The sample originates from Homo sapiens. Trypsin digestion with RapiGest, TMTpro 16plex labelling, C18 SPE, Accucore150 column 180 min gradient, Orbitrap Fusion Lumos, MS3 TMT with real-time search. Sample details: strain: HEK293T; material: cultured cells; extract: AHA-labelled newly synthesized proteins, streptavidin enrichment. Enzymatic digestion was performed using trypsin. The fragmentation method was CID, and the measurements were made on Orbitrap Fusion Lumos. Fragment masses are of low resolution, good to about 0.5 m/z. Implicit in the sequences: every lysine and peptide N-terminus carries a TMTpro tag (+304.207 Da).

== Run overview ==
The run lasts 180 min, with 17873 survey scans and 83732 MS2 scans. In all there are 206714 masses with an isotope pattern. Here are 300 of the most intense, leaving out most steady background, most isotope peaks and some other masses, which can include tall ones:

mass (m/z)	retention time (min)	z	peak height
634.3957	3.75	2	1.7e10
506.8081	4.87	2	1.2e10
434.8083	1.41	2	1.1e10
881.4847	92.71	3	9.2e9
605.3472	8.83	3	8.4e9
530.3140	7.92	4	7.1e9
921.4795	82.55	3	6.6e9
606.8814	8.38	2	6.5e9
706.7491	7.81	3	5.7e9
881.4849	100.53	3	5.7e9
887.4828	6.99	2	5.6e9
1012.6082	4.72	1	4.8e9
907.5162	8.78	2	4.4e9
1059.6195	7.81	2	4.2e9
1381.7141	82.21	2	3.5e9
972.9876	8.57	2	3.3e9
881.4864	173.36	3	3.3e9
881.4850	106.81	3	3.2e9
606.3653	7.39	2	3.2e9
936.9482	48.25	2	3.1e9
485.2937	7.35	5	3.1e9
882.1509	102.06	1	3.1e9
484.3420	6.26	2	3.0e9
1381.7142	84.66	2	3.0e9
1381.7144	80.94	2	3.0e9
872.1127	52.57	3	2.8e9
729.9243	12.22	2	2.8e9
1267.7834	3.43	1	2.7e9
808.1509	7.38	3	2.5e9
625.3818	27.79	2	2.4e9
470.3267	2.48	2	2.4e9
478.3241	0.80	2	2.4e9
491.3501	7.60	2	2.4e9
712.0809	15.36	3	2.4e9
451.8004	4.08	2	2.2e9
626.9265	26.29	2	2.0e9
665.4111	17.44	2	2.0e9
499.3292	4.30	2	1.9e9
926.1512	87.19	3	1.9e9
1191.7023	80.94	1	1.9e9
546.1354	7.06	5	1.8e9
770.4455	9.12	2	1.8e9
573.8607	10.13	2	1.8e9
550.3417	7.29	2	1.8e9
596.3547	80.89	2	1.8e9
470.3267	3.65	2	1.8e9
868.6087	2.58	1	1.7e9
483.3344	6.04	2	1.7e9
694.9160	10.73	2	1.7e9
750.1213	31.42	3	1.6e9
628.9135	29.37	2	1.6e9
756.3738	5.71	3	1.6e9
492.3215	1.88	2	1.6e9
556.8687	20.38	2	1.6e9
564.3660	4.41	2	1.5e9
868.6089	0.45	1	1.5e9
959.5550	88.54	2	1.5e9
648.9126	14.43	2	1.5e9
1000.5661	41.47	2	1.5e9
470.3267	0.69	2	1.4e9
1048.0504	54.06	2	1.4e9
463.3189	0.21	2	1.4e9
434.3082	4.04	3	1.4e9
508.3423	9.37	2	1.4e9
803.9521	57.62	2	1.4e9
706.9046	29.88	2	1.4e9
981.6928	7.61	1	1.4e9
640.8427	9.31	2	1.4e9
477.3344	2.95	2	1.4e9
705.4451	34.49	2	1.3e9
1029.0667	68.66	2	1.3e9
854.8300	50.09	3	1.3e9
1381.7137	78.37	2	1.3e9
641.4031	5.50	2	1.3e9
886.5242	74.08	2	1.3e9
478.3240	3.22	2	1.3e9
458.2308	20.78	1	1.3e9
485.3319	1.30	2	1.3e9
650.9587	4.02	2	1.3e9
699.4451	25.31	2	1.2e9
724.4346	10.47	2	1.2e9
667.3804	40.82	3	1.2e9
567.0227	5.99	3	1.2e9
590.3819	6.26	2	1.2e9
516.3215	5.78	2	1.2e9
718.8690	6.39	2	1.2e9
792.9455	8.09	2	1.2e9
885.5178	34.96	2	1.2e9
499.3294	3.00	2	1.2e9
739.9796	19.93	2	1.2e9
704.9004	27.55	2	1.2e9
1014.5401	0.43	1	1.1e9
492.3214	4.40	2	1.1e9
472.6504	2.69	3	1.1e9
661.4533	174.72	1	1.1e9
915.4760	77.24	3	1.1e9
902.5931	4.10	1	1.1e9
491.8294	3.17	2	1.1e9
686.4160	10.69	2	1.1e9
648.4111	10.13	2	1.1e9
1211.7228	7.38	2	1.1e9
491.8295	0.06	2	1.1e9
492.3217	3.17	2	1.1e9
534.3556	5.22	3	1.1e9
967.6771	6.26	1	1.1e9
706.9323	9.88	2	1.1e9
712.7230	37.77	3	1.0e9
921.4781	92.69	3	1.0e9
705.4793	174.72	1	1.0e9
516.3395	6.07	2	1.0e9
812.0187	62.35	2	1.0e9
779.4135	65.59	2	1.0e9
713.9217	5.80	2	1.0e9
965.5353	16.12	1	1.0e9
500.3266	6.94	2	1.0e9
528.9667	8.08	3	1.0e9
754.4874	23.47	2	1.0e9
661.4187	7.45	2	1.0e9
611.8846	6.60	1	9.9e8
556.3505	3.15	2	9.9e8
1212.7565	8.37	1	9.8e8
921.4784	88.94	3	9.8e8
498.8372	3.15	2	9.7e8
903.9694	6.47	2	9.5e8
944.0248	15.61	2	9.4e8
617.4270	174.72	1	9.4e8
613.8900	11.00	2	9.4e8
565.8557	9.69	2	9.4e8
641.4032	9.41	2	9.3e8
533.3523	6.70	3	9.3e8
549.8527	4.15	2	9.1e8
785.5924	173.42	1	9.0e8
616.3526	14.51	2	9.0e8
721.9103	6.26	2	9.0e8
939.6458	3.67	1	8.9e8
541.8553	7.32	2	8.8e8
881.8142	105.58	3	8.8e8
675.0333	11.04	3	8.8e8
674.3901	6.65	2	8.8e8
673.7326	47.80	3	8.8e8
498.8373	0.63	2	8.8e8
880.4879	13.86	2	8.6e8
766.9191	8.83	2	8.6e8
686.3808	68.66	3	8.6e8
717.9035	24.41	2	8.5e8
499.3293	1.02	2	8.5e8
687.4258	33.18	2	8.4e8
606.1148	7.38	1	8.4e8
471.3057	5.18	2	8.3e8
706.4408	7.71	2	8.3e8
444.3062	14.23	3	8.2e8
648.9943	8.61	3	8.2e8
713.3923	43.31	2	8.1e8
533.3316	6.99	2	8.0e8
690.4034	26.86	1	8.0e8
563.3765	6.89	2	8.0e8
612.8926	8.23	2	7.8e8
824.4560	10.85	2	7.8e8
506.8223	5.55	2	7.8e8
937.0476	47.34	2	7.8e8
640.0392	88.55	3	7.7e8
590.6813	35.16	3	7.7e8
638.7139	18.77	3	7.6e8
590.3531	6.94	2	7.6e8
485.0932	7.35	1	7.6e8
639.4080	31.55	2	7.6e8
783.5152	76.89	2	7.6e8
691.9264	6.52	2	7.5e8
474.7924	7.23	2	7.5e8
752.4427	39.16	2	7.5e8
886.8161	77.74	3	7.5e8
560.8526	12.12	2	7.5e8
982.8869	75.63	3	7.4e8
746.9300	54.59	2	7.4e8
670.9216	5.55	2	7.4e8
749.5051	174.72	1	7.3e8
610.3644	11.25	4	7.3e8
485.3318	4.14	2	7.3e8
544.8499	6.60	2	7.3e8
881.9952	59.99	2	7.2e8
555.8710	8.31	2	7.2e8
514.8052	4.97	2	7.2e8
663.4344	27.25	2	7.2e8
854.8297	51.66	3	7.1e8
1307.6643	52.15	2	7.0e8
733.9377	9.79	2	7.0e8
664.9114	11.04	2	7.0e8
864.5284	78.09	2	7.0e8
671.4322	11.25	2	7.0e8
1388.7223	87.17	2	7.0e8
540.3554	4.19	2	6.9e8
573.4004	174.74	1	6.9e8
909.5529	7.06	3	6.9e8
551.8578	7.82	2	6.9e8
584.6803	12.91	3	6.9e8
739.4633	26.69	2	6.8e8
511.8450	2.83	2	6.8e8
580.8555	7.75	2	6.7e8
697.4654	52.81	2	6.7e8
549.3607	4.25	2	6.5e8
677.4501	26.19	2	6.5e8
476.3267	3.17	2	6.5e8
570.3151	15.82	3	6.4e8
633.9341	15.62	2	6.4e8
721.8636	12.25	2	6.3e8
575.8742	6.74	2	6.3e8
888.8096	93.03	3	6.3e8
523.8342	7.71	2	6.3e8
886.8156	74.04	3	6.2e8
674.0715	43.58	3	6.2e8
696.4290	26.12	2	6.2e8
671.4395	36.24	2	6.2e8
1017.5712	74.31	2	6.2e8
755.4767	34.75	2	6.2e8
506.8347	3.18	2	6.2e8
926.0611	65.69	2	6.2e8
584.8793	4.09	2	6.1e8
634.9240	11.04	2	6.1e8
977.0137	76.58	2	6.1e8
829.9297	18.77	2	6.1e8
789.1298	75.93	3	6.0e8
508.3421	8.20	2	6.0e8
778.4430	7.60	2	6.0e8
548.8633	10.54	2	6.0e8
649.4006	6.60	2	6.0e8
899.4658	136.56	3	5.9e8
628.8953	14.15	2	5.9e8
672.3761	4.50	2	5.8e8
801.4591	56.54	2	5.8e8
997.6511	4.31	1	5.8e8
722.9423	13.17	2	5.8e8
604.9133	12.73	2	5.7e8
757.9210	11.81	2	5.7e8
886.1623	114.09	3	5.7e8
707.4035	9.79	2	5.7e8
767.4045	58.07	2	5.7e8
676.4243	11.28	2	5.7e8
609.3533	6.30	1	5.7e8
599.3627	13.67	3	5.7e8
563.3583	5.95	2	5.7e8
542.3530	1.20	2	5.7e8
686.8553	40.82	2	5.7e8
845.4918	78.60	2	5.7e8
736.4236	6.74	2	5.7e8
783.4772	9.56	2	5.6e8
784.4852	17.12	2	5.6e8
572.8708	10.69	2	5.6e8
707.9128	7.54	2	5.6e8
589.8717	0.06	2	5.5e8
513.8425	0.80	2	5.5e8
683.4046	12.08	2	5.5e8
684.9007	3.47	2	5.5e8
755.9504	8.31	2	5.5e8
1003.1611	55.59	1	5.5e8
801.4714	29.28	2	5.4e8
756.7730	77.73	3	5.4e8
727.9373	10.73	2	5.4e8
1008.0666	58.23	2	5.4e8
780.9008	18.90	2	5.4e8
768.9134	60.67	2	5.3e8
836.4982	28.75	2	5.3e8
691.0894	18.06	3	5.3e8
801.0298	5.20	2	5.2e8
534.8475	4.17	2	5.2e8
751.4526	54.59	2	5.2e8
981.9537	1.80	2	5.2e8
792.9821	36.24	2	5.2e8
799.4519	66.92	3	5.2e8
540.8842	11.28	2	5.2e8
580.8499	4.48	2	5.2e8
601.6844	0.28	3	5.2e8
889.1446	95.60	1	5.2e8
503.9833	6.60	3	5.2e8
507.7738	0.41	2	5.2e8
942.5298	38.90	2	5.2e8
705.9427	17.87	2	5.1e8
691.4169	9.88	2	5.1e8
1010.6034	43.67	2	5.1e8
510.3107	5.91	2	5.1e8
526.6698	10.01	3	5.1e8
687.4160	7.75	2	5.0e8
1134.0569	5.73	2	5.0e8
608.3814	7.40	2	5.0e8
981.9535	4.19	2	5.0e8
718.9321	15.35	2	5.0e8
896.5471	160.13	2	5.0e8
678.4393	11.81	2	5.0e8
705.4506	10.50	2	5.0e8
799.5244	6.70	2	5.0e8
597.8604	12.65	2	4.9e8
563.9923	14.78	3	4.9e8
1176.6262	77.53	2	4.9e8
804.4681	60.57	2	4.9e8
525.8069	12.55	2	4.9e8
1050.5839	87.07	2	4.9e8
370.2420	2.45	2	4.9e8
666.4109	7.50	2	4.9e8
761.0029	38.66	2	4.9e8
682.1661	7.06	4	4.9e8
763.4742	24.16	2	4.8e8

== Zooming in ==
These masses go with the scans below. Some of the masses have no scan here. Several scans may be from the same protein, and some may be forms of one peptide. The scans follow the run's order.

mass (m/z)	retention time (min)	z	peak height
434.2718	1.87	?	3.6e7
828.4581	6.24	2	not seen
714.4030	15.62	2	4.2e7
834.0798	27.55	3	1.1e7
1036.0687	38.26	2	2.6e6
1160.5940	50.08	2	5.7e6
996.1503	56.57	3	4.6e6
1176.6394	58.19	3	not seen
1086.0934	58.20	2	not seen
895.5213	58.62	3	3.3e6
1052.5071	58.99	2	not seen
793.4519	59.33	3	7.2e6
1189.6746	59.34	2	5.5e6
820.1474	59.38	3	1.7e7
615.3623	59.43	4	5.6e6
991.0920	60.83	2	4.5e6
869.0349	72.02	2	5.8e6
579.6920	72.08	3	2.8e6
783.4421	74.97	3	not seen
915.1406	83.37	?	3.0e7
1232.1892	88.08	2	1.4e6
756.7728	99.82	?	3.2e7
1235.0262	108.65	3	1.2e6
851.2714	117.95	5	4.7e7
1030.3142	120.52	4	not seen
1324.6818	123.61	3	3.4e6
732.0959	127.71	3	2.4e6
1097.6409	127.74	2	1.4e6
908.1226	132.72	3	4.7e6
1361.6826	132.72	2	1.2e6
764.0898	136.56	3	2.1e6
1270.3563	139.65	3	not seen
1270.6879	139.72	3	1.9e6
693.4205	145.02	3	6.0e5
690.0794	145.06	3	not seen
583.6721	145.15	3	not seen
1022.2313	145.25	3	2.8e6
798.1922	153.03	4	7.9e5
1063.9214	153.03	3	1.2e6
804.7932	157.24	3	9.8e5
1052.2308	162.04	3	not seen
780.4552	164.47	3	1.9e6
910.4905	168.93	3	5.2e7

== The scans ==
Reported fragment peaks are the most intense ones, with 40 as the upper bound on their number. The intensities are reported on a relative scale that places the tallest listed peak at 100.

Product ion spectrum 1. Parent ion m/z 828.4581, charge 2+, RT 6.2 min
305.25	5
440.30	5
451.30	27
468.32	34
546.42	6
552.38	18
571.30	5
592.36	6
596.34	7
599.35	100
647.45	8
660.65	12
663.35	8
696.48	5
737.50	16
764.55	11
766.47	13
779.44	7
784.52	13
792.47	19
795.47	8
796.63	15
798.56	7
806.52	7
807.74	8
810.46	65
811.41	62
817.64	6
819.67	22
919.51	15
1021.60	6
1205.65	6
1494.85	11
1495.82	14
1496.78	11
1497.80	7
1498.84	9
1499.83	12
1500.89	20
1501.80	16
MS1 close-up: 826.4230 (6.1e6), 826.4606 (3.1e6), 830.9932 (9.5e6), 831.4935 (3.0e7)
Peak annotations: none
Candidate sequences: not identified

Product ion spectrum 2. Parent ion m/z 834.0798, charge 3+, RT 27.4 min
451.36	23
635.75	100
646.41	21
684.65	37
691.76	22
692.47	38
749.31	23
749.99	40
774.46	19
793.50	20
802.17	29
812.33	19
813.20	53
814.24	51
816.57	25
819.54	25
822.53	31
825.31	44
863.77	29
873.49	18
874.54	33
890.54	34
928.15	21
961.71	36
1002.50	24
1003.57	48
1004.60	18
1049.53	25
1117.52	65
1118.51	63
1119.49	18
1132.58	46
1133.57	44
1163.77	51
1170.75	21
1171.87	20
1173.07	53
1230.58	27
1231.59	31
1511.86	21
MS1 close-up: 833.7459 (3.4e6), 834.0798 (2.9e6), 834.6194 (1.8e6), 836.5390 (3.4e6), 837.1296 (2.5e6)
Peak annotations: none
Candidate sequences: no peptide assigned

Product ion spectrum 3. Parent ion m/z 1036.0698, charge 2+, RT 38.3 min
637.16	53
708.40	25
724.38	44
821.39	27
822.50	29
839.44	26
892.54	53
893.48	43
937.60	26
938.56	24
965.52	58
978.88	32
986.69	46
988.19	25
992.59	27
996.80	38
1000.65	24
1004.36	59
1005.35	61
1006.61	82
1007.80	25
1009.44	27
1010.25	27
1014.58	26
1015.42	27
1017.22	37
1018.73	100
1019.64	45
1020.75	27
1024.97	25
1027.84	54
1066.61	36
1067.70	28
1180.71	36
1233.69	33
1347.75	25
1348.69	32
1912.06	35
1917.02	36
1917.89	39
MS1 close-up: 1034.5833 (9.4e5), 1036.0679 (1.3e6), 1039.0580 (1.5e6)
Peak annotations:
724.38 y4
839.44 y5
1066.61 y7
708.40 b4
821.39 b5
892.54 b6
1005.35 b7
1347.75 b10
822.50 y5-NH3
637.16 b3 or y3
1027.84 precursor-NH3^2
1067.70 y7 iso1
Candidate sequences:
* MSNALAIQVDSEGK (99%)
From: SNW domain-containing protein 1 (SNW1, Q13573)

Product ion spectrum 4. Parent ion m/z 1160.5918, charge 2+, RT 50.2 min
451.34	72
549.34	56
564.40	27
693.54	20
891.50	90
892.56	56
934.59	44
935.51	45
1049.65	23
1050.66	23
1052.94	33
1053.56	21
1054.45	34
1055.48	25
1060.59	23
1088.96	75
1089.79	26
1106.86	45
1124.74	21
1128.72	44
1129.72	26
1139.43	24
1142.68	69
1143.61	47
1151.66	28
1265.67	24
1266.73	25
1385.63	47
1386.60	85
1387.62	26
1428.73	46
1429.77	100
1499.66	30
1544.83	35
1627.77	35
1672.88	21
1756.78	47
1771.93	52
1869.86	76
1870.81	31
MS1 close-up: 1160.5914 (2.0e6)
Peak annotations:
451.34 y1
564.40 y2
693.54 y3
934.59 y5
1049.65 y6
1265.67 y8
1428.73 y9
1672.88 y11
1771.93 y12
549.34 b2
1055.48 b6
1386.60 b9
1499.66 b10
1627.77 b11
1756.78 b12
1869.86 b13
1151.66 precursor-H2O^2
1387.62 b9 iso1
1870.81 b13 iso1
Candidate sequences:
* EDVQ[Deamidated]DYSEDLQEIK (70%)
From: Mitochondrial proton/calcium exchanger protein (LETM1, O95202), if the peptide is right

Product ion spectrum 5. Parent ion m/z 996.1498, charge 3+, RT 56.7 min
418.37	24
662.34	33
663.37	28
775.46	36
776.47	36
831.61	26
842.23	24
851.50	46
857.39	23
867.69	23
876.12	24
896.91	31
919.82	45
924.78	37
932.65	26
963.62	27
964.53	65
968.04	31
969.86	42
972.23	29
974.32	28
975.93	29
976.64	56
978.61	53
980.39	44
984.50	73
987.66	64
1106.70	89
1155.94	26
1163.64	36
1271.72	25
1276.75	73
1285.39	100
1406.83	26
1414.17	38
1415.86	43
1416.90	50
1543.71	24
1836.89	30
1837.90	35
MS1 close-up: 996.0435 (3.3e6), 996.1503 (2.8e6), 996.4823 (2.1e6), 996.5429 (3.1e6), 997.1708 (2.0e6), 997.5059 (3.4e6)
Peak annotations: none
Candidate sequences: unassigned

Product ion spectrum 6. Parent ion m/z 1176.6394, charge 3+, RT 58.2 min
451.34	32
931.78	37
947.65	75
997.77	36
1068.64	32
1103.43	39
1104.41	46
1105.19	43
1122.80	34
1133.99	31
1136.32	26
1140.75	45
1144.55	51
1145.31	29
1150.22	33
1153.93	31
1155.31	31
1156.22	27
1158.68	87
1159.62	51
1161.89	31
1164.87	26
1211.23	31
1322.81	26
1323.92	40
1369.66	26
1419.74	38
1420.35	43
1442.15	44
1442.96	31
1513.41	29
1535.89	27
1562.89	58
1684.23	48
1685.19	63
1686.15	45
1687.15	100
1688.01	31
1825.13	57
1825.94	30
Peak annotations:
451.34 y1
1122.80 y7
1322.81 y9
1442.15 y23^2
1513.41 y25^2
1562.89 y26^2
931.78 b15^2
997.77 b16^2
1103.43 b18^2
1153.93 b19^2
1164.87 y18-H2O^2 or b9-NH3
Candidate sequences:
* VVAAPQ[Deamidated]RPGTEPQPEMPDTVLQSETLK (45%)
* VVAAPQRPGTEPQ[Deamidated]PEMPDTVLQSETLK (25%)
* VVAAPQRPGTEPQPEMPDTVLQSETLK as its M+1 isotope (10%)
From: Mitochondrial proton/calcium exchanger protein (LETM1, O95202), if the peptide is right

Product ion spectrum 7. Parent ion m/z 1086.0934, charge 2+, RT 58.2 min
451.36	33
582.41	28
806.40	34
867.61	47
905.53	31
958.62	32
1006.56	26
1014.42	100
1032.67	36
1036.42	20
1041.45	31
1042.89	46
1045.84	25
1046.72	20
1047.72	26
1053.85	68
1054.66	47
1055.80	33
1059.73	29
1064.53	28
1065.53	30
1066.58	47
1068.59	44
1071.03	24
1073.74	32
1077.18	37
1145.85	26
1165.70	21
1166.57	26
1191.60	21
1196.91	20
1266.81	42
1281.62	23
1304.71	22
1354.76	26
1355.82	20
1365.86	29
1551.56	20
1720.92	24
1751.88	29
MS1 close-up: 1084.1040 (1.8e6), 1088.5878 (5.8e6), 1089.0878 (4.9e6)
Peak annotations:
451.36 y1
582.41 y2
867.61 y5
1165.70 y8
1266.81 y9
1365.86 y10
1751.88 y14
806.40 b5
905.53 b6
1006.56 b7
1191.60 b9
1304.71 b10
1720.92 b14
1077.18 precursor-H2O^2
Candidate sequences:
* DGSLEVTGQLGEVMK (99%)
From: Lon protease homolog, mitochondrial (LONP1, P36776)

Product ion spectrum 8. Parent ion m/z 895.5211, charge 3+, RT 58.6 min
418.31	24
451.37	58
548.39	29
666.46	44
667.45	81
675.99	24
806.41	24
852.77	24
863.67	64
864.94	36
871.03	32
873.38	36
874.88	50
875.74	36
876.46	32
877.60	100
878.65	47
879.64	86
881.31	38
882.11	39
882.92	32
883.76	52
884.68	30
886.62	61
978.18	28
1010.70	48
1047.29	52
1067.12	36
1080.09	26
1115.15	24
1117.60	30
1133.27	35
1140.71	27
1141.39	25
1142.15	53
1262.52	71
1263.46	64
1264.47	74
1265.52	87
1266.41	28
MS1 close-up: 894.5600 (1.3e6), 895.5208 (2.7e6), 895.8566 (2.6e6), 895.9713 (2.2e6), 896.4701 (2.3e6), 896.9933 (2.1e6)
Peak annotations:
451.37 y1
666.46 y12^3
1047.29 y13^2
1133.27 y15^2
1010.70 b13^2
1067.12 b14^2
1117.60 b15^2
Candidate sequences:
* DTAPVLEGLKEEEITK (90%)
From: Mitochondrial proton/calcium exchanger protein (LETM1, O95202)

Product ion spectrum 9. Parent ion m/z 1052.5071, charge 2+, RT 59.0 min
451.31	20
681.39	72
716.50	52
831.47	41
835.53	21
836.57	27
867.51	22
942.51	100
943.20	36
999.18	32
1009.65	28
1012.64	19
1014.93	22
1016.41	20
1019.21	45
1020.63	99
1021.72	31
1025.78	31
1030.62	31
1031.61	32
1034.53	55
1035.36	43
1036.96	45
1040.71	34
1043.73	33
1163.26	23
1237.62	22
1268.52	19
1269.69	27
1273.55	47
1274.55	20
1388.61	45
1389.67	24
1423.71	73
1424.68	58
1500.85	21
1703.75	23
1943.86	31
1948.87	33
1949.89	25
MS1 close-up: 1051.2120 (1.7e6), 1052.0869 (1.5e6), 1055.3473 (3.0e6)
Peak annotations:
716.50 y6
831.47 y7
1237.62 y10
1423.71 y12
681.39 b4
867.51 b6
1030.62 b7
1273.55 b9
1388.61 b10
1703.75 b13
1012.64 b7-H2O
1043.73 precursor-H2O^2
1274.55 b9 iso1
1389.67 b10 iso1
1424.68 y12 iso1
Candidate sequences:
* GGFDGEYQDDSLDLLR (90%)
From: DnaJ homolog subfamily C member 21 (DNAJC21, Q5F1R6)

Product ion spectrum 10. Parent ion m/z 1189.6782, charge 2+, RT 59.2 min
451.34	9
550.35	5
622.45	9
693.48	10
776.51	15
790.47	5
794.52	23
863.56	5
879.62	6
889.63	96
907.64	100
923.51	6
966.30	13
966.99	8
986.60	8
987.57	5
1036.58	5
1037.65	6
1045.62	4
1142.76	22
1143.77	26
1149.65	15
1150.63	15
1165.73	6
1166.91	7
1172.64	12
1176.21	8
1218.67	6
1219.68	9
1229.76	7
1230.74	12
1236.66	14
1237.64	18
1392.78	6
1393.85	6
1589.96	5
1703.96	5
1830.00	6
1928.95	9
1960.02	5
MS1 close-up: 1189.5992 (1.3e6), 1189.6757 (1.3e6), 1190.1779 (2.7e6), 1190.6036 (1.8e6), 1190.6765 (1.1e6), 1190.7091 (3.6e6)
Peak annotations:
451.34 y1
550.35 y2
1045.62 y7
1142.76 y8
1229.76 y9
1392.78 y10
790.47 b5
986.60 b7
1149.65 b8
1236.66 b9
907.64 y15-H2O^2
1218.67 b9-H2O
1219.68 b9-NH3
987.57 b7 iso1
Candidate sequences:
* LEEGGPVYSPPAEVVVK (90%)
From: Mitochondrial proton/calcium exchanger protein (LETM1, O95202)

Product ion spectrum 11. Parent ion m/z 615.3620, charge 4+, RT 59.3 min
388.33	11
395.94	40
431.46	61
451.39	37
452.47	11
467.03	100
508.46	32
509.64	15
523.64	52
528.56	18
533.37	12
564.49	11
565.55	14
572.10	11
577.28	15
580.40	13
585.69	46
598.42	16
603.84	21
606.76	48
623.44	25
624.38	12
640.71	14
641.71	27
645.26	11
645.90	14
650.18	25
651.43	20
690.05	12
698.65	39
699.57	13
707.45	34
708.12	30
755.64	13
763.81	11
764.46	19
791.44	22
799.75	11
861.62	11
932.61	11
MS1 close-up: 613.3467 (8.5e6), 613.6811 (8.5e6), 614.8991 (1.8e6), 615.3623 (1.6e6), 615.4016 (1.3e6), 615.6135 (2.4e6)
Peak annotations:
451.39 y1
508.46 y2
623.44 y3
528.56 y4^2
585.69 y5^2
650.18 y6^2
707.45 y7^2
799.75 y9^2
861.62 b6
932.61 b7
467.03 b7^2
523.64 b8^2
572.10 b9-H2O^2
452.47 y1 iso1
624.38 y3 iso1
Candidate sequences:
* LTSLAAALDENKDGK (99%)
From: Mitochondrial proton/calcium exchanger protein (LETM1, O95202)

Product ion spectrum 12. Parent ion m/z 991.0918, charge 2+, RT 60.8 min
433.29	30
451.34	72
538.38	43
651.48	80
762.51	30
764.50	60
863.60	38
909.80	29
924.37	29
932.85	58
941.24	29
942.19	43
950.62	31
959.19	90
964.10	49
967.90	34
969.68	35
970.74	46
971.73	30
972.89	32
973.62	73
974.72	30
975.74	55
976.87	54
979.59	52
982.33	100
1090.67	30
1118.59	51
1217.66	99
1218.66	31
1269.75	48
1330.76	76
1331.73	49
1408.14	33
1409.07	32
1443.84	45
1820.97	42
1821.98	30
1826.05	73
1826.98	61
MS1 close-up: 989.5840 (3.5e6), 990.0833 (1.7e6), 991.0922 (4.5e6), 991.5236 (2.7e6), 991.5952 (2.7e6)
Peak annotations:
451.34 y1
538.38 y2
651.48 y3
764.50 y4
863.60 y5
1090.67 y7
433.29 b1
762.51 b4
1118.59 b7
1217.66 b8
1330.76 b9
1443.84 b10
982.33 precursor-H2O^2
1218.66 b8 iso1
1331.73 b9 iso1
Candidate sequences:
* QSLEENIVILSK (99%)
From: Hyaluronan mediated motility receptor (HMMR, O75330)

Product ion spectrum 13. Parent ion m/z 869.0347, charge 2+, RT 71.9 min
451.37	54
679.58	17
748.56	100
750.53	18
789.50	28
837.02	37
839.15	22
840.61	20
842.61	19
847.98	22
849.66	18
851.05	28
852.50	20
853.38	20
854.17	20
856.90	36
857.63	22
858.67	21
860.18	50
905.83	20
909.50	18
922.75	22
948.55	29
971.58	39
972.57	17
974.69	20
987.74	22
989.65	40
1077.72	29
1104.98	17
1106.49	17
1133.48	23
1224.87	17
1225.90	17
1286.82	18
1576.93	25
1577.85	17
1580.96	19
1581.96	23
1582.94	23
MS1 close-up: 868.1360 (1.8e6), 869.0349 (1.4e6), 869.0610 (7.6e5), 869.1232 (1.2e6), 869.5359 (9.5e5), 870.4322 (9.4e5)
Peak annotations:
451.37 y1
748.56 y4
948.55 y6
1077.72 y7
789.50 b4
989.65 b6
1286.82 b9
971.58 b6-H2O
860.18 precursor-H2O^2
972.57 b6-H2O iso1
Candidate sequences:
* ELLESLPLSK (90%)
From: Cell division cycle protein 16 homolog (CDC16, Q13042)

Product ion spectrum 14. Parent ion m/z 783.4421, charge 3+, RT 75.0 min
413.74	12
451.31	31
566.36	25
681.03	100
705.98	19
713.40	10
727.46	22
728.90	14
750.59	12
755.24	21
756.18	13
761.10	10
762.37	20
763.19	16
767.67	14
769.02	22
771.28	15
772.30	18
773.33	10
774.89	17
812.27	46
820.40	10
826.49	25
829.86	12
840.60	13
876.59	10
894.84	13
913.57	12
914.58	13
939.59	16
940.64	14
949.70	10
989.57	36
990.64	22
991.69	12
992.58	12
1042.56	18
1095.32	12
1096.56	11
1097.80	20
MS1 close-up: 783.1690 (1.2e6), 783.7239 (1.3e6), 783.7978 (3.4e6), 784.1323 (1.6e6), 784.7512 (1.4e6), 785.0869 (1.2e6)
Peak annotations: none
Candidate sequences: no confident match

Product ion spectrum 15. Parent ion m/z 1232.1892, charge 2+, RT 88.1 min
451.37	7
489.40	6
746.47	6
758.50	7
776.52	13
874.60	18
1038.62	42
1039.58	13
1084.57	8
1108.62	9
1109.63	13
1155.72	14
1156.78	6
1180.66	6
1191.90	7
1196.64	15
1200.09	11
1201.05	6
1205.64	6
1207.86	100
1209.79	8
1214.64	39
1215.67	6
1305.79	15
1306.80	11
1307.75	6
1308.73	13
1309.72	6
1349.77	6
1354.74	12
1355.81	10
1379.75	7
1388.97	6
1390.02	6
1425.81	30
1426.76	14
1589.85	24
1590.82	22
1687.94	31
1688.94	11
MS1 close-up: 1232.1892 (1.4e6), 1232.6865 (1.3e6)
Peak annotations:
1038.62 y8
1109.63 y9
1180.66 y10
1308.73 y12
1379.75 y13
1589.85 y15
489.40 b2
746.47 b4
874.60 b5
1084.57 b7
1155.72 b8
1354.74 b11
1425.81 b12
1209.79 b9-NH3
1039.58 y8 iso1
1156.78 b8 iso1
1309.72 y12 iso1
1355.81 b11 iso1
1426.76 b12 iso1
1590.82 y15 iso1
Candidate sequences:
* ALEQQPLAAGAAPPELQWLR (90%)
From: Pericentrin (PCNT, O95613)

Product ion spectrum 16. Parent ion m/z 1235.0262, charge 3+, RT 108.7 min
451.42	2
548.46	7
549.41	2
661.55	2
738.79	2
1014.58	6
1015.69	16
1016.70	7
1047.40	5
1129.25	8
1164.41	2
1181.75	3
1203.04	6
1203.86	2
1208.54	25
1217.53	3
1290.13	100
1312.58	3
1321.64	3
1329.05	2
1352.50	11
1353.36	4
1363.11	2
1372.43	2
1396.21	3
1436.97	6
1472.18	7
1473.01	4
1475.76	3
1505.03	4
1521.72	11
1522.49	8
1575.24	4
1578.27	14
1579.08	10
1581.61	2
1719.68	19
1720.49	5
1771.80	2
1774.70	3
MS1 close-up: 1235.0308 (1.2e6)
Peak annotations:
451.42 y1
548.46 y2
661.55 y3
1472.18 b20^2
1578.27 b22^2
1521.72 b21^2 or y11-NH3
549.41 y2 iso1
Candidate sequences:
* IQ[Deamidated]FHNVKPEYLDAYNSLTEAVLPK (45%)
* IQFHN[Deamidated]VKPEYLDAYNSLTEAVLPK (20%)
* IQFHNVKPEYLDAYN[Deamidated]SLTEAVLPK (20%)
Too few site-determining ions to place the modification firmly.
From: Protein NipSnap homolog 1 (NIPSNAP1, Q9BPW8)

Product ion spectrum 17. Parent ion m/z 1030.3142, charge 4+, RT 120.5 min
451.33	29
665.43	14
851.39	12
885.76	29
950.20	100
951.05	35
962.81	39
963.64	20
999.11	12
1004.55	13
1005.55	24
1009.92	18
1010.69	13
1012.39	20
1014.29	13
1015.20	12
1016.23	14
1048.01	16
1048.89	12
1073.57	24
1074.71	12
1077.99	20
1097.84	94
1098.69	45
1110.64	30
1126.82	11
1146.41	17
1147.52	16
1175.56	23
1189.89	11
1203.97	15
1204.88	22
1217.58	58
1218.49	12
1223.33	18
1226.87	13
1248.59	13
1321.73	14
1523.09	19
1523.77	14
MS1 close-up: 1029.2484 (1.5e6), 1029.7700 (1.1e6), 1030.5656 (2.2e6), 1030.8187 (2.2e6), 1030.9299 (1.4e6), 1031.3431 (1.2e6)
Peak annotations:
451.33 y1
665.43 y3
1073.57 y7
962.81 y15^2
1012.39 y16^2
1110.64 y18^2
1005.55 y26^3
1175.56 b9
885.76 b15^2
950.20 b16^2
1048.01 b18^2
1097.84 b19^2
1146.41 b20^2
1203.97 b21^2
1523.09 b27^2
1074.71 y7 iso1
Candidate sequences:
* AQVTGDVEASHDAALEPVVPDPQGDLQPVLVTLK as its M+1 isotope (75%)
* AQVTGDVEASHDAALEPVVPDPQGDLQ[Deamidated]PVLVTLK (5%)
* AQVTGDVEASHDAALEPVVPDPQ[Deamidated]GDLQPVLVTLK (5%)
The extra dalton could be deamidation or an isotope peak.
From: Pericentrin (PCNT, O95613)

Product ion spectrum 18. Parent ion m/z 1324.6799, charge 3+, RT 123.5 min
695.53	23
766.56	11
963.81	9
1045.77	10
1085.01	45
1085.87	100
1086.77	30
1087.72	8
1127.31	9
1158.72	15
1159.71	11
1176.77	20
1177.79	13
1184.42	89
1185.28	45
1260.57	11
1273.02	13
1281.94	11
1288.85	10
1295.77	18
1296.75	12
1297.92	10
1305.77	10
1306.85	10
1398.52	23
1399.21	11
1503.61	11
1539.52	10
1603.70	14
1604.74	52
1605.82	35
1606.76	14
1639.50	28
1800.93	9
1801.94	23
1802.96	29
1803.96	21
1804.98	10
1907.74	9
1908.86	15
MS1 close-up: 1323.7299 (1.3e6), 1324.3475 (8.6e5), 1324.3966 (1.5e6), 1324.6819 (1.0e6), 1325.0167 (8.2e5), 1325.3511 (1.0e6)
Peak annotations:
695.53 y3
766.56 y4
1176.77 y8
1305.77 y9
1604.74 y12
1158.72 b8
1295.77 b9
1045.77 b15^2
1127.31 b16^2
1184.42 b17^2
1503.61 b23^2
1539.52 b24^2
1603.70 b25^2
1639.50 b26^2
1288.85 y9-NH3
1177.79 y8 iso1
1296.75 b9 iso1
1306.85 y9 iso1
1605.82 y12 iso1
Candidate sequences:
* IEVEQALAHPYLEQ[Deamidated]YYDPSDEPIAEAPFK (60%)
* IEVEQALAHPYLEQYYDPSDEPIAEAPFK as its M+1 isotope (10%)
The extra dalton could be deamidation or an isotope peak.
From: Mitogen-activated protein kinase 1 (MAPK1, P28482), if the peptide is right

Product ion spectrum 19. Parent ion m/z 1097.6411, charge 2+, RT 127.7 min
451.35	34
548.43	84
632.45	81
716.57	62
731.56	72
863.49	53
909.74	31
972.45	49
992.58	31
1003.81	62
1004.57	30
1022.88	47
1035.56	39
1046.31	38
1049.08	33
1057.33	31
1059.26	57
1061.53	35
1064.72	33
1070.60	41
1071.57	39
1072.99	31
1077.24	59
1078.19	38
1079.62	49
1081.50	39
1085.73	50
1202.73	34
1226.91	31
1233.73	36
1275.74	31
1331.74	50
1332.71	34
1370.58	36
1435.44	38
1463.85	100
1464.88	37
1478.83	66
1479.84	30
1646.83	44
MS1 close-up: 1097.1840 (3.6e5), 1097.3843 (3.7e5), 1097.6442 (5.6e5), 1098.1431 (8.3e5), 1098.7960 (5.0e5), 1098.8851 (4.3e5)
Peak annotations:
451.35 y1
548.43 y2
716.57 y4
863.49 y5
992.58 y6
1463.85 y10
632.45 b3
731.56 b4
1202.73 b8
1331.74 b9
1478.83 b10
1646.83 b12
1332.71 b9 iso1
1464.88 y10 iso1
1479.84 b10 iso1
Candidate sequences:
* LVDVPFQVEFPAPK (99%)
From: Amyloid beta precursor protein binding family B member 1 (APBB1, O00213)

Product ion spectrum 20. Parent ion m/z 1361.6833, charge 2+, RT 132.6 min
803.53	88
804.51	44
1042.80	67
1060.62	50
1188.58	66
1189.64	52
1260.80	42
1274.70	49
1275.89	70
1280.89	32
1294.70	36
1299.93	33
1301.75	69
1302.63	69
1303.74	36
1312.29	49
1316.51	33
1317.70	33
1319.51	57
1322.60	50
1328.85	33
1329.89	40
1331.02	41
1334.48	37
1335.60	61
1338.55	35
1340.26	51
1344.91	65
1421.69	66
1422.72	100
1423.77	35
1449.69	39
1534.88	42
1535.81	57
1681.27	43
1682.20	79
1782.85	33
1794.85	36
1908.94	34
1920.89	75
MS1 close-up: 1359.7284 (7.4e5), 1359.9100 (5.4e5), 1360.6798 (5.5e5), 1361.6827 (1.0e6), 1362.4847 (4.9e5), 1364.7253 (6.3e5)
Peak annotations:
803.53 y8
1274.70 y12
1421.69 y13
1534.88 y14
1060.62 b6
1188.58 b7
1301.75 b8
804.51 y8 iso1
1189.64 b7 iso1
1302.63 b8 iso1
Candidate sequences:
* AFEYNMQIFNELDQAGSTLAR (90%)
From: Heme oxygenase 2 (HMOX2, P30519)

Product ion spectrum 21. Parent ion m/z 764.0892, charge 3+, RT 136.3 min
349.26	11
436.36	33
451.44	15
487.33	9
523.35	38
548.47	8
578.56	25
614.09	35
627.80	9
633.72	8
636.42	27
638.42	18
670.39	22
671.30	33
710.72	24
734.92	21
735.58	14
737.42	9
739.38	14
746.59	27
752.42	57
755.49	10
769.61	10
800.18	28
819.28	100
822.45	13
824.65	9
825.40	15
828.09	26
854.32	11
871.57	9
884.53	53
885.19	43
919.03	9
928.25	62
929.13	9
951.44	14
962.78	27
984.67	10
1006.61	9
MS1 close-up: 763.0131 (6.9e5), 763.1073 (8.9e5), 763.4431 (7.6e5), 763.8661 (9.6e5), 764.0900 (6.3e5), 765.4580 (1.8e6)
Peak annotations:
349.26 y3
436.36 y4
523.35 y5
636.42 y6
735.58 y7
822.45 y8
951.44 y9
710.72 y14^2
871.57 b6
984.67 b7
614.09 b10^2
670.39 b11^2
734.92 b12^2
828.09 b14^2
884.53 b15^2
928.25 b16^2
769.61 b13-H2O^2
819.28 b14-H2O^2
962.78 b17-H2O^2
Candidate sequences:
* PVGVDVINGALESVLSSSSR (90%)
From: Amyloid beta precursor protein binding family B member 1 (APBB1, O00213)

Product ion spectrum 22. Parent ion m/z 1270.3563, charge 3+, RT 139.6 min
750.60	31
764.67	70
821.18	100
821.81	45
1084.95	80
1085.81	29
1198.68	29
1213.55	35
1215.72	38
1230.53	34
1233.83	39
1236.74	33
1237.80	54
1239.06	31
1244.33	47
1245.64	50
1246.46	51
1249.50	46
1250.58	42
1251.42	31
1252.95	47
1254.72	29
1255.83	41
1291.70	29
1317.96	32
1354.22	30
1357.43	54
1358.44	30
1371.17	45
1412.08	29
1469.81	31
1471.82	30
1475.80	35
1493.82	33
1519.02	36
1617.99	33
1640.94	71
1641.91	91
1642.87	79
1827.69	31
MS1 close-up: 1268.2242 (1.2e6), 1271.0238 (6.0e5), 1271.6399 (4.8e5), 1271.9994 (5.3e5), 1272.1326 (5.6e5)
Peak annotations:
1471.82 y13
1641.91 y15
821.81 y15^2
1198.68 b5
764.67 b8^2
1640.94 b9
1233.83 b17^2
1412.08 b20^2
1519.02 b22^2
1617.99 b24^2
1084.95 y20^2 or b14^2
1642.87 y15 iso1
Candidate sequences:
* YNKPSETVIPESVDGLQENLDVVVSLAER (90%)
From: Cell division cycle protein 16 homolog (CDC16, Q13042)

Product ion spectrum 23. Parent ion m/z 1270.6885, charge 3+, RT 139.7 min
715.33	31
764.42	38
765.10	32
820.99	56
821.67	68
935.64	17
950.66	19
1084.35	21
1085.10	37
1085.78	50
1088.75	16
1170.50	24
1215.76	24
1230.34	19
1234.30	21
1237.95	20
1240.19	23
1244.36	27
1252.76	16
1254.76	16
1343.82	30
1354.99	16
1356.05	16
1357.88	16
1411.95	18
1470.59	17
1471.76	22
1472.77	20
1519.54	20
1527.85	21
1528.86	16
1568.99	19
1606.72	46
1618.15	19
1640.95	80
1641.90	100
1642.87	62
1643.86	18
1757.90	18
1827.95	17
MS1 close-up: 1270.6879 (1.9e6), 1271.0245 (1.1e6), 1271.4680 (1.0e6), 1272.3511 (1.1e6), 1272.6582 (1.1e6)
Peak annotations:
1343.82 y12
1472.77 y13
1757.90 y16
1085.78 y20^2
715.33 b7^2
1527.85 b8
764.42 b8^2
1640.95 b9
820.99 b9^2
1234.30 b17^2
1519.54 b22^2
1568.99 b23^2
1528.86 b8 iso1
1641.90 b9 iso1
Candidate sequences:
* YNKPSETVIPESVDGLQ[Deamidated]ENLDVVVSLAER (35%)
* YNKPSETVIPESVDGLQENLDVVVSLAER as its M+1 isotope (20%)
* YNKPSETVIPESVDGLQEN[Deamidated]LDVVVSLAER (20%)
From: Cell division cycle protein 16 homolog (CDC16, Q13042), if the peptide is right

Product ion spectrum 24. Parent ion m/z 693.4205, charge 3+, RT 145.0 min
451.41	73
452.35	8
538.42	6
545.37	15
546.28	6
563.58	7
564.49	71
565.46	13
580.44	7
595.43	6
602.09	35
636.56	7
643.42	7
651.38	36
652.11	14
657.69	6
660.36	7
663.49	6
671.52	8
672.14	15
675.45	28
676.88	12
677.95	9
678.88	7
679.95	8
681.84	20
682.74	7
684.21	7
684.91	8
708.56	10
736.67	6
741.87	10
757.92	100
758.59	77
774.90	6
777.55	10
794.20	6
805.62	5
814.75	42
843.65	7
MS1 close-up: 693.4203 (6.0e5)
Peak annotations:
451.41 y1
564.49 y2
663.49 y3
777.55 y4
545.37 b6^2
602.09 b7^2
651.38 b8^2
708.56 b9^2
757.92 b10^2
814.75 b11^2
672.14 y9-H2O^2
452.35 y1 iso1
565.46 y2 iso1
Candidate sequences:
* NLWELELVNVLK (90%)
From: Ankyrin repeat and SAM domain-containing protein 1A (ANKS1A, Q92625)

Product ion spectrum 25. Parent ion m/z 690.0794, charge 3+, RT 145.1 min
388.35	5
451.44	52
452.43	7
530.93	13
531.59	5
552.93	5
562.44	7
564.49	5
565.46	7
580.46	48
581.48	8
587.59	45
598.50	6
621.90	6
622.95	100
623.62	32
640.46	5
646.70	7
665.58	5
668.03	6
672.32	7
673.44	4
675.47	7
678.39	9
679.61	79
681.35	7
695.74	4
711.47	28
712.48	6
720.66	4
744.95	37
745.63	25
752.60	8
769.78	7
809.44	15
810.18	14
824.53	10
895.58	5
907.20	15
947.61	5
Peak annotations:
451.44 y1
580.46 y2
711.47 y3
824.53 y4
895.58 y5
947.61 b6
530.93 b7^2
587.59 b8^2
622.95 b9^2
679.61 b10^2
744.95 b11^2
809.44 b12^2
562.44 y2-H2O
452.43 y1 iso1
581.48 y2 iso1
712.48 y3 iso1
Candidate sequences:
* LLTEADLIALMEK (99%)
From: DNA topoisomerase 3-alpha (TOP3A, Q13472)

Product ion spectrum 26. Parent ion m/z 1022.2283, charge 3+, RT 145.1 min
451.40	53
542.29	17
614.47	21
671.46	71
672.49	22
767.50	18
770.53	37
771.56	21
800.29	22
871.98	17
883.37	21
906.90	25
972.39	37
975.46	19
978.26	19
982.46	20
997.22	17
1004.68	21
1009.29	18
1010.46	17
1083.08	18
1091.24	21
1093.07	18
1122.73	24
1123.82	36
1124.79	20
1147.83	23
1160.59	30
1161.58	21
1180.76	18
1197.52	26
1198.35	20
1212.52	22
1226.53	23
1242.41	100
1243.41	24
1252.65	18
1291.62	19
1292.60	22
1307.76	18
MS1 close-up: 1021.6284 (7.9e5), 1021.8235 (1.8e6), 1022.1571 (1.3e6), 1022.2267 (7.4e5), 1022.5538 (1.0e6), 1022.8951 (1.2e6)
Peak annotations:
451.40 y1
767.50 y4
1122.73 y7
1292.60 y9
997.22 y16^2
1147.83 y19^2
975.46 b7
972.39 b17^2
1093.07 b19^2
1242.41 b22^2
1307.76 b23^2
Candidate sequences:
* LAPANGM[Oxidation]PTGENVISVAELINAMK (90%)
From: Mitochondrial proton/calcium exchanger protein (LETM1, O95202)

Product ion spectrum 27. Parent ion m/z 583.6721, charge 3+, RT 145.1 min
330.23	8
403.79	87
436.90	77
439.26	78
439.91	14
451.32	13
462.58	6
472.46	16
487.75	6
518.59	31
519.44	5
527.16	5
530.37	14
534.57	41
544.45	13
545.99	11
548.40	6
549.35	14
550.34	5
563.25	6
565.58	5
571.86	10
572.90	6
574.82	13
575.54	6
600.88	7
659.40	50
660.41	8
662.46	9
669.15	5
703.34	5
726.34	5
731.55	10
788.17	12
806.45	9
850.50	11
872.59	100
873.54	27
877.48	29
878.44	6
Peak annotations:
549.35 y4
662.46 y5
872.59 y7
436.90 y7^2
472.46 y8^2
545.99 y9^2
659.40 b4
806.45 b5
403.79 b5^2
877.48 b6
439.26 b6^2
487.75 b7^2
544.45 b8^2
600.88 b9^2
731.55 b11^2
788.17 b12^2
550.34 y4 iso1
660.41 b4 iso1
873.54 y7 iso1
878.44 b6 iso1
Candidate sequences:
* DPAAFAPILNFLR (90%)
From: BTB/POZ domain-containing protein KCTD3 (KCTD3, Q9Y597)

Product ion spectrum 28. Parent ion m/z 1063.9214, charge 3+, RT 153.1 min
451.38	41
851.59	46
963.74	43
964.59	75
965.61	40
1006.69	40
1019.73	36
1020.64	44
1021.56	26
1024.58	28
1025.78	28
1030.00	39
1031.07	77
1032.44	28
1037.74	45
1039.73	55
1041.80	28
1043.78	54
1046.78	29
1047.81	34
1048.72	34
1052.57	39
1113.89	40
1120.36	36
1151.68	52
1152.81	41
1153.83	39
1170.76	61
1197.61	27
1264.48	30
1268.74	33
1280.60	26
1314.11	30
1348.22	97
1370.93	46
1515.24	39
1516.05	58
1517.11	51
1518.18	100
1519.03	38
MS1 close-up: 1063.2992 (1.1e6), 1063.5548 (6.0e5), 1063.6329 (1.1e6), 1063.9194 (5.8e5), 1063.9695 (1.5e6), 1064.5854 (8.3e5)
Peak annotations:
451.38 y1
1037.74 y6
1151.68 y7
1113.89 y16^2
964.59 b6
963.74 b14^2
1314.11 b20^2
851.59 y5 or b5
965.61 b6 iso1
1152.81 y7 iso1
Candidate sequences:
* AFNTLLPNLEEIEHLNWSEALK (90%)
From: Rho GTPase-activating protein 5 (ARHGAP5, Q13017)

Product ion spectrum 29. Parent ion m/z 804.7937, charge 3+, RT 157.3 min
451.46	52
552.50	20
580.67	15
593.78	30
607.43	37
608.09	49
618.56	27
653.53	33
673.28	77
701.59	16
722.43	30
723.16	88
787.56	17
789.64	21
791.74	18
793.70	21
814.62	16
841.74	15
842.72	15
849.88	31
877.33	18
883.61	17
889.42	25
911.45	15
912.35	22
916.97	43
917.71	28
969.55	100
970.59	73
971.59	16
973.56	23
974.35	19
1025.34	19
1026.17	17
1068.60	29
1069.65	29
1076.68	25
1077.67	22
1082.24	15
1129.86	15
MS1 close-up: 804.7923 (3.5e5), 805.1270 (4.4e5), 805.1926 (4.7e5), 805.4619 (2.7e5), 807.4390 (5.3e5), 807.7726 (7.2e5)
Peak annotations:
969.55 y8
1068.60 y9
701.59 b4
814.62 b5
1076.68 b7
607.43 b8^2
673.28 b9^2
722.43 b10^2
877.33 b13^2
970.59 y8 iso1
Candidate sequences:
* LGLILFDHMVPLVEEINR (90%)
From: Integrator complex subunit 15 (INTS15, Q96N11)

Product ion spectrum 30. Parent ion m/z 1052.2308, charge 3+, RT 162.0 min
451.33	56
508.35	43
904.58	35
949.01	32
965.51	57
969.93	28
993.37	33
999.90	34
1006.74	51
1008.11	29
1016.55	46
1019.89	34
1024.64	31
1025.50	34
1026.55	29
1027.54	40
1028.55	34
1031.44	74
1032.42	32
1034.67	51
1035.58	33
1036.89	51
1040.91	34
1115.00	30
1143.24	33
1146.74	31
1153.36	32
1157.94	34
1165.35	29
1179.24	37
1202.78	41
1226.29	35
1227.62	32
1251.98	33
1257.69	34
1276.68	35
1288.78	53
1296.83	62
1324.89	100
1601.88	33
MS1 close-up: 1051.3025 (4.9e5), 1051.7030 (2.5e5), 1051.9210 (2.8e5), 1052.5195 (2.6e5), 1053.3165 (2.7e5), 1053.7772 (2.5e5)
Peak annotations:
451.33 y1
508.35 y2
904.58 b5
1202.78 b8
965.51 b15^2
1288.78 b20^2
Candidate sequences:
* VQQMIGQIDGLISQLEM[Oxidation]DQQAGK (60%)
From: Mitochondrial proton/calcium exchanger protein (LETM1, O95202), if the peptide is right

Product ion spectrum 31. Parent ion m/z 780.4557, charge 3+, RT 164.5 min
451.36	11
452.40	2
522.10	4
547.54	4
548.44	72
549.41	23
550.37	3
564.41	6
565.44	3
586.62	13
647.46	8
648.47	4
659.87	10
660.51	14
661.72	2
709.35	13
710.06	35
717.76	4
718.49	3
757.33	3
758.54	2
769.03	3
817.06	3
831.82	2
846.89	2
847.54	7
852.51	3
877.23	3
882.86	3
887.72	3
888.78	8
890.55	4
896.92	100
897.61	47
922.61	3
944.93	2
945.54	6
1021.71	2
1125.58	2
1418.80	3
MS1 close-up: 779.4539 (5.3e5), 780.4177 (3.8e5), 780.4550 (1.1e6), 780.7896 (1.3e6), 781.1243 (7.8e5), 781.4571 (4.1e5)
Peak annotations:
451.36 y1
548.44 y2
647.46 y3
922.61 y5
1021.71 y6
522.10 b7^2
586.62 b8^2
659.87 b9^2
709.35 b10^2
896.92 b13^2
887.72 b13-H2O^2
452.40 y1 iso1
549.41 y2 iso1
648.47 y3 iso1
Candidate sequences:
* GPVELLEEFVFQVPK (90%)
From: Integrator complex subunit 15 (INTS15, Q96N11)

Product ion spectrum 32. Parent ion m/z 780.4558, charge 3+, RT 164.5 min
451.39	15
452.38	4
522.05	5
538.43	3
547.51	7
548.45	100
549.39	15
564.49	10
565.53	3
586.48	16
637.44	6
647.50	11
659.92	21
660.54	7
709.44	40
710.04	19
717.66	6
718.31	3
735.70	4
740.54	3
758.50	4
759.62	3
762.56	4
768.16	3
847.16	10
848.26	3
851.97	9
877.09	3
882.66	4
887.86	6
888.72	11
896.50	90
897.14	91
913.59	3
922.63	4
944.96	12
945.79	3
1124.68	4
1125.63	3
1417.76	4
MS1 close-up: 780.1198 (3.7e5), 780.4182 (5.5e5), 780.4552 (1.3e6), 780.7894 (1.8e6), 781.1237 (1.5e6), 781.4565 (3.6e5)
The same precursor as scan 31 and at about the same time. Recurring here: that scan's b8^2, b9^2, b10^2, b13^2, y1, y2, y3 and y5.
Peak annotations:
451.39 y1
548.45 y2
647.50 y3
922.63 y5
913.59 b6
522.05 b7^2
586.48 b8^2
659.92 b9^2
1417.76 b10
709.44 b10^2
847.16 b12^2
896.50 b13^2
944.96 b14^2
758.50 y4-NH3
882.66 y12-H2O^2
452.38 y1 iso1
549.39 y2 iso1
Candidate sequences:
* GPVELLEEFVFQVPK (90%)
From: Integrator complex subunit 15 (INTS15, Q96N11)

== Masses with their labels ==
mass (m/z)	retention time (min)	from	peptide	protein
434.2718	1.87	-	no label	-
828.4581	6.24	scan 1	no label	-
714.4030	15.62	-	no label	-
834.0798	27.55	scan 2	no label	-
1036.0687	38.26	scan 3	MSNALAIQVDSEGK	SNW1
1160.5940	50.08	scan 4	EDVQ[Deamidated]DYSEDLQEIK (uncertain)	LETM1, if the peptide is right
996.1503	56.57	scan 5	no label	-
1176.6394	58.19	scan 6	VVAAPQ[Deamidated]RPGTEPQPEMPDTVLQSETLK (only a guess)	LETM1, if the peptide is right
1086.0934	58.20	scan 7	DGSLEVTGQLGEVMK	LONP1
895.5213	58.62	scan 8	DTAPVLEGLKEEEITK	LETM1
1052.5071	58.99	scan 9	GGFDGEYQDDSLDLLR	DNAJC21
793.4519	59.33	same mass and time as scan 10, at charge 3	LEEGGPVYSPPAEVVVK	LETM1
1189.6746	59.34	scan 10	LEEGGPVYSPPAEVVVK	LETM1
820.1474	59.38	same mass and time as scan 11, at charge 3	LTSLAAALDENKDGK	LETM1
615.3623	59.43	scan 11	LTSLAAALDENKDGK	LETM1
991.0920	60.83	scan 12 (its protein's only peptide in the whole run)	QSLEENIVILSK	HMMR (rests on one peptide)
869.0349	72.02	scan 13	ELLESLPLSK	CDC16
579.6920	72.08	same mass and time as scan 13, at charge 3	ELLESLPLSK	CDC16
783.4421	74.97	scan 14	no label	-
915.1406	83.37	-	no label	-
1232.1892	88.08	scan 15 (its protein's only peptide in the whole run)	ALEQQPLAAGAAPPELQWLR	PCNT (rests on one peptide)
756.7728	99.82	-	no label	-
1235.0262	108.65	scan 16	IQ[Deamidated]FHNVKPEYLDAYNSLTEAVLPK (site uncertain)	NIPSNAP1
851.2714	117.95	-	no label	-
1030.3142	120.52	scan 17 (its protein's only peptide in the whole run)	AQVTGDVEASHDAALEPVVPDPQGDLQPVLVTLK as its M+1 isotope (uncertain)	PCNT (rests on one peptide)
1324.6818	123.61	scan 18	IEVEQALAHPYLEQ[Deamidated]YYDPSDEPIAEAPFK (uncertain)	MAPK1, if the peptide is right
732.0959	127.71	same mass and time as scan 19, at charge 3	LVDVPFQVEFPAPK	APBB1
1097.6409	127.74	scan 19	LVDVPFQVEFPAPK	APBB1
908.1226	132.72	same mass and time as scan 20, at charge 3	AFEYNMQIFNELDQAGSTLAR	HMOX2
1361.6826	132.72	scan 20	AFEYNMQIFNELDQAGSTLAR	HMOX2
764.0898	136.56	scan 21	PVGVDVINGALESVLSSSSR	APBB1
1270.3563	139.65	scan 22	YNKPSETVIPESVDGLQENLDVVVSLAER	CDC16
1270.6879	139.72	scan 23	YNKPSETVIPESVDGLQ[Deamidated]ENLDVVVSLAER (only a guess)	CDC16, if the peptide is right
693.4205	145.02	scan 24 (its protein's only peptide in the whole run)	NLWELELVNVLK	ANKS1A (rests on one peptide)
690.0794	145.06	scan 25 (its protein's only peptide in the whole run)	LLTEADLIALMEK	TOP3A (rests on one peptide)
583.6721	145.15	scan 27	DPAAFAPILNFLR	KCTD3
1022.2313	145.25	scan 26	LAPANGM[Oxidation]PTGENVISVAELINAMK	LETM1
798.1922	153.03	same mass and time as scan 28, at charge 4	AFNTLLPNLEEIEHLNWSEALK	ARHGAP5
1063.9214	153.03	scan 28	AFNTLLPNLEEIEHLNWSEALK	ARHGAP5
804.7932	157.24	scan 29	LGLILFDHMVPLVEEINR	INTS15
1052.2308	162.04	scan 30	VQQMIGQIDGLISQLEM[Oxidation]DQQAGK (uncertain)	LETM1, if the peptide is right
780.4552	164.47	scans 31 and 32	GPVELLEEFVFQVPK	INTS15
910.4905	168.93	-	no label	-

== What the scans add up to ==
- Scans 8, 10, 11 and 26: 4 peptides of Mitochondrial proton/calcium exchanger protein (LETM1, O95202). These scans cover residues 134-150, 527-542, 635-658 and 668-682 of its 739 residues. Scans 4, 6 and 30 may belong here too.
- Scans 13 and 22: 2 peptides of Cell division cycle protein 16 homolog (CDC16, Q13042). These scans cover residues 183-192 and 212-240 of its 620 residues. Scan 23 may belong here too.
- Scans 15 and 17: 2 peptides of Pericentrin (PCNT, O95613). These scans cover residues 1904-1923 and 1976-2009 of its 3336 residues.
- Scans 19 and 21: 2 peptides of Amyloid beta precursor protein binding family B member 1 (APBB1, O00213). These scans cover residues 523-536 and 556-575 of its 710 residues.
- Scans 29, 31 and 32: 2 peptides of Integrator complex subunit 15 (INTS15, Q96N11). These scans cover residues 43-57 and 314-331 of its 449 residues.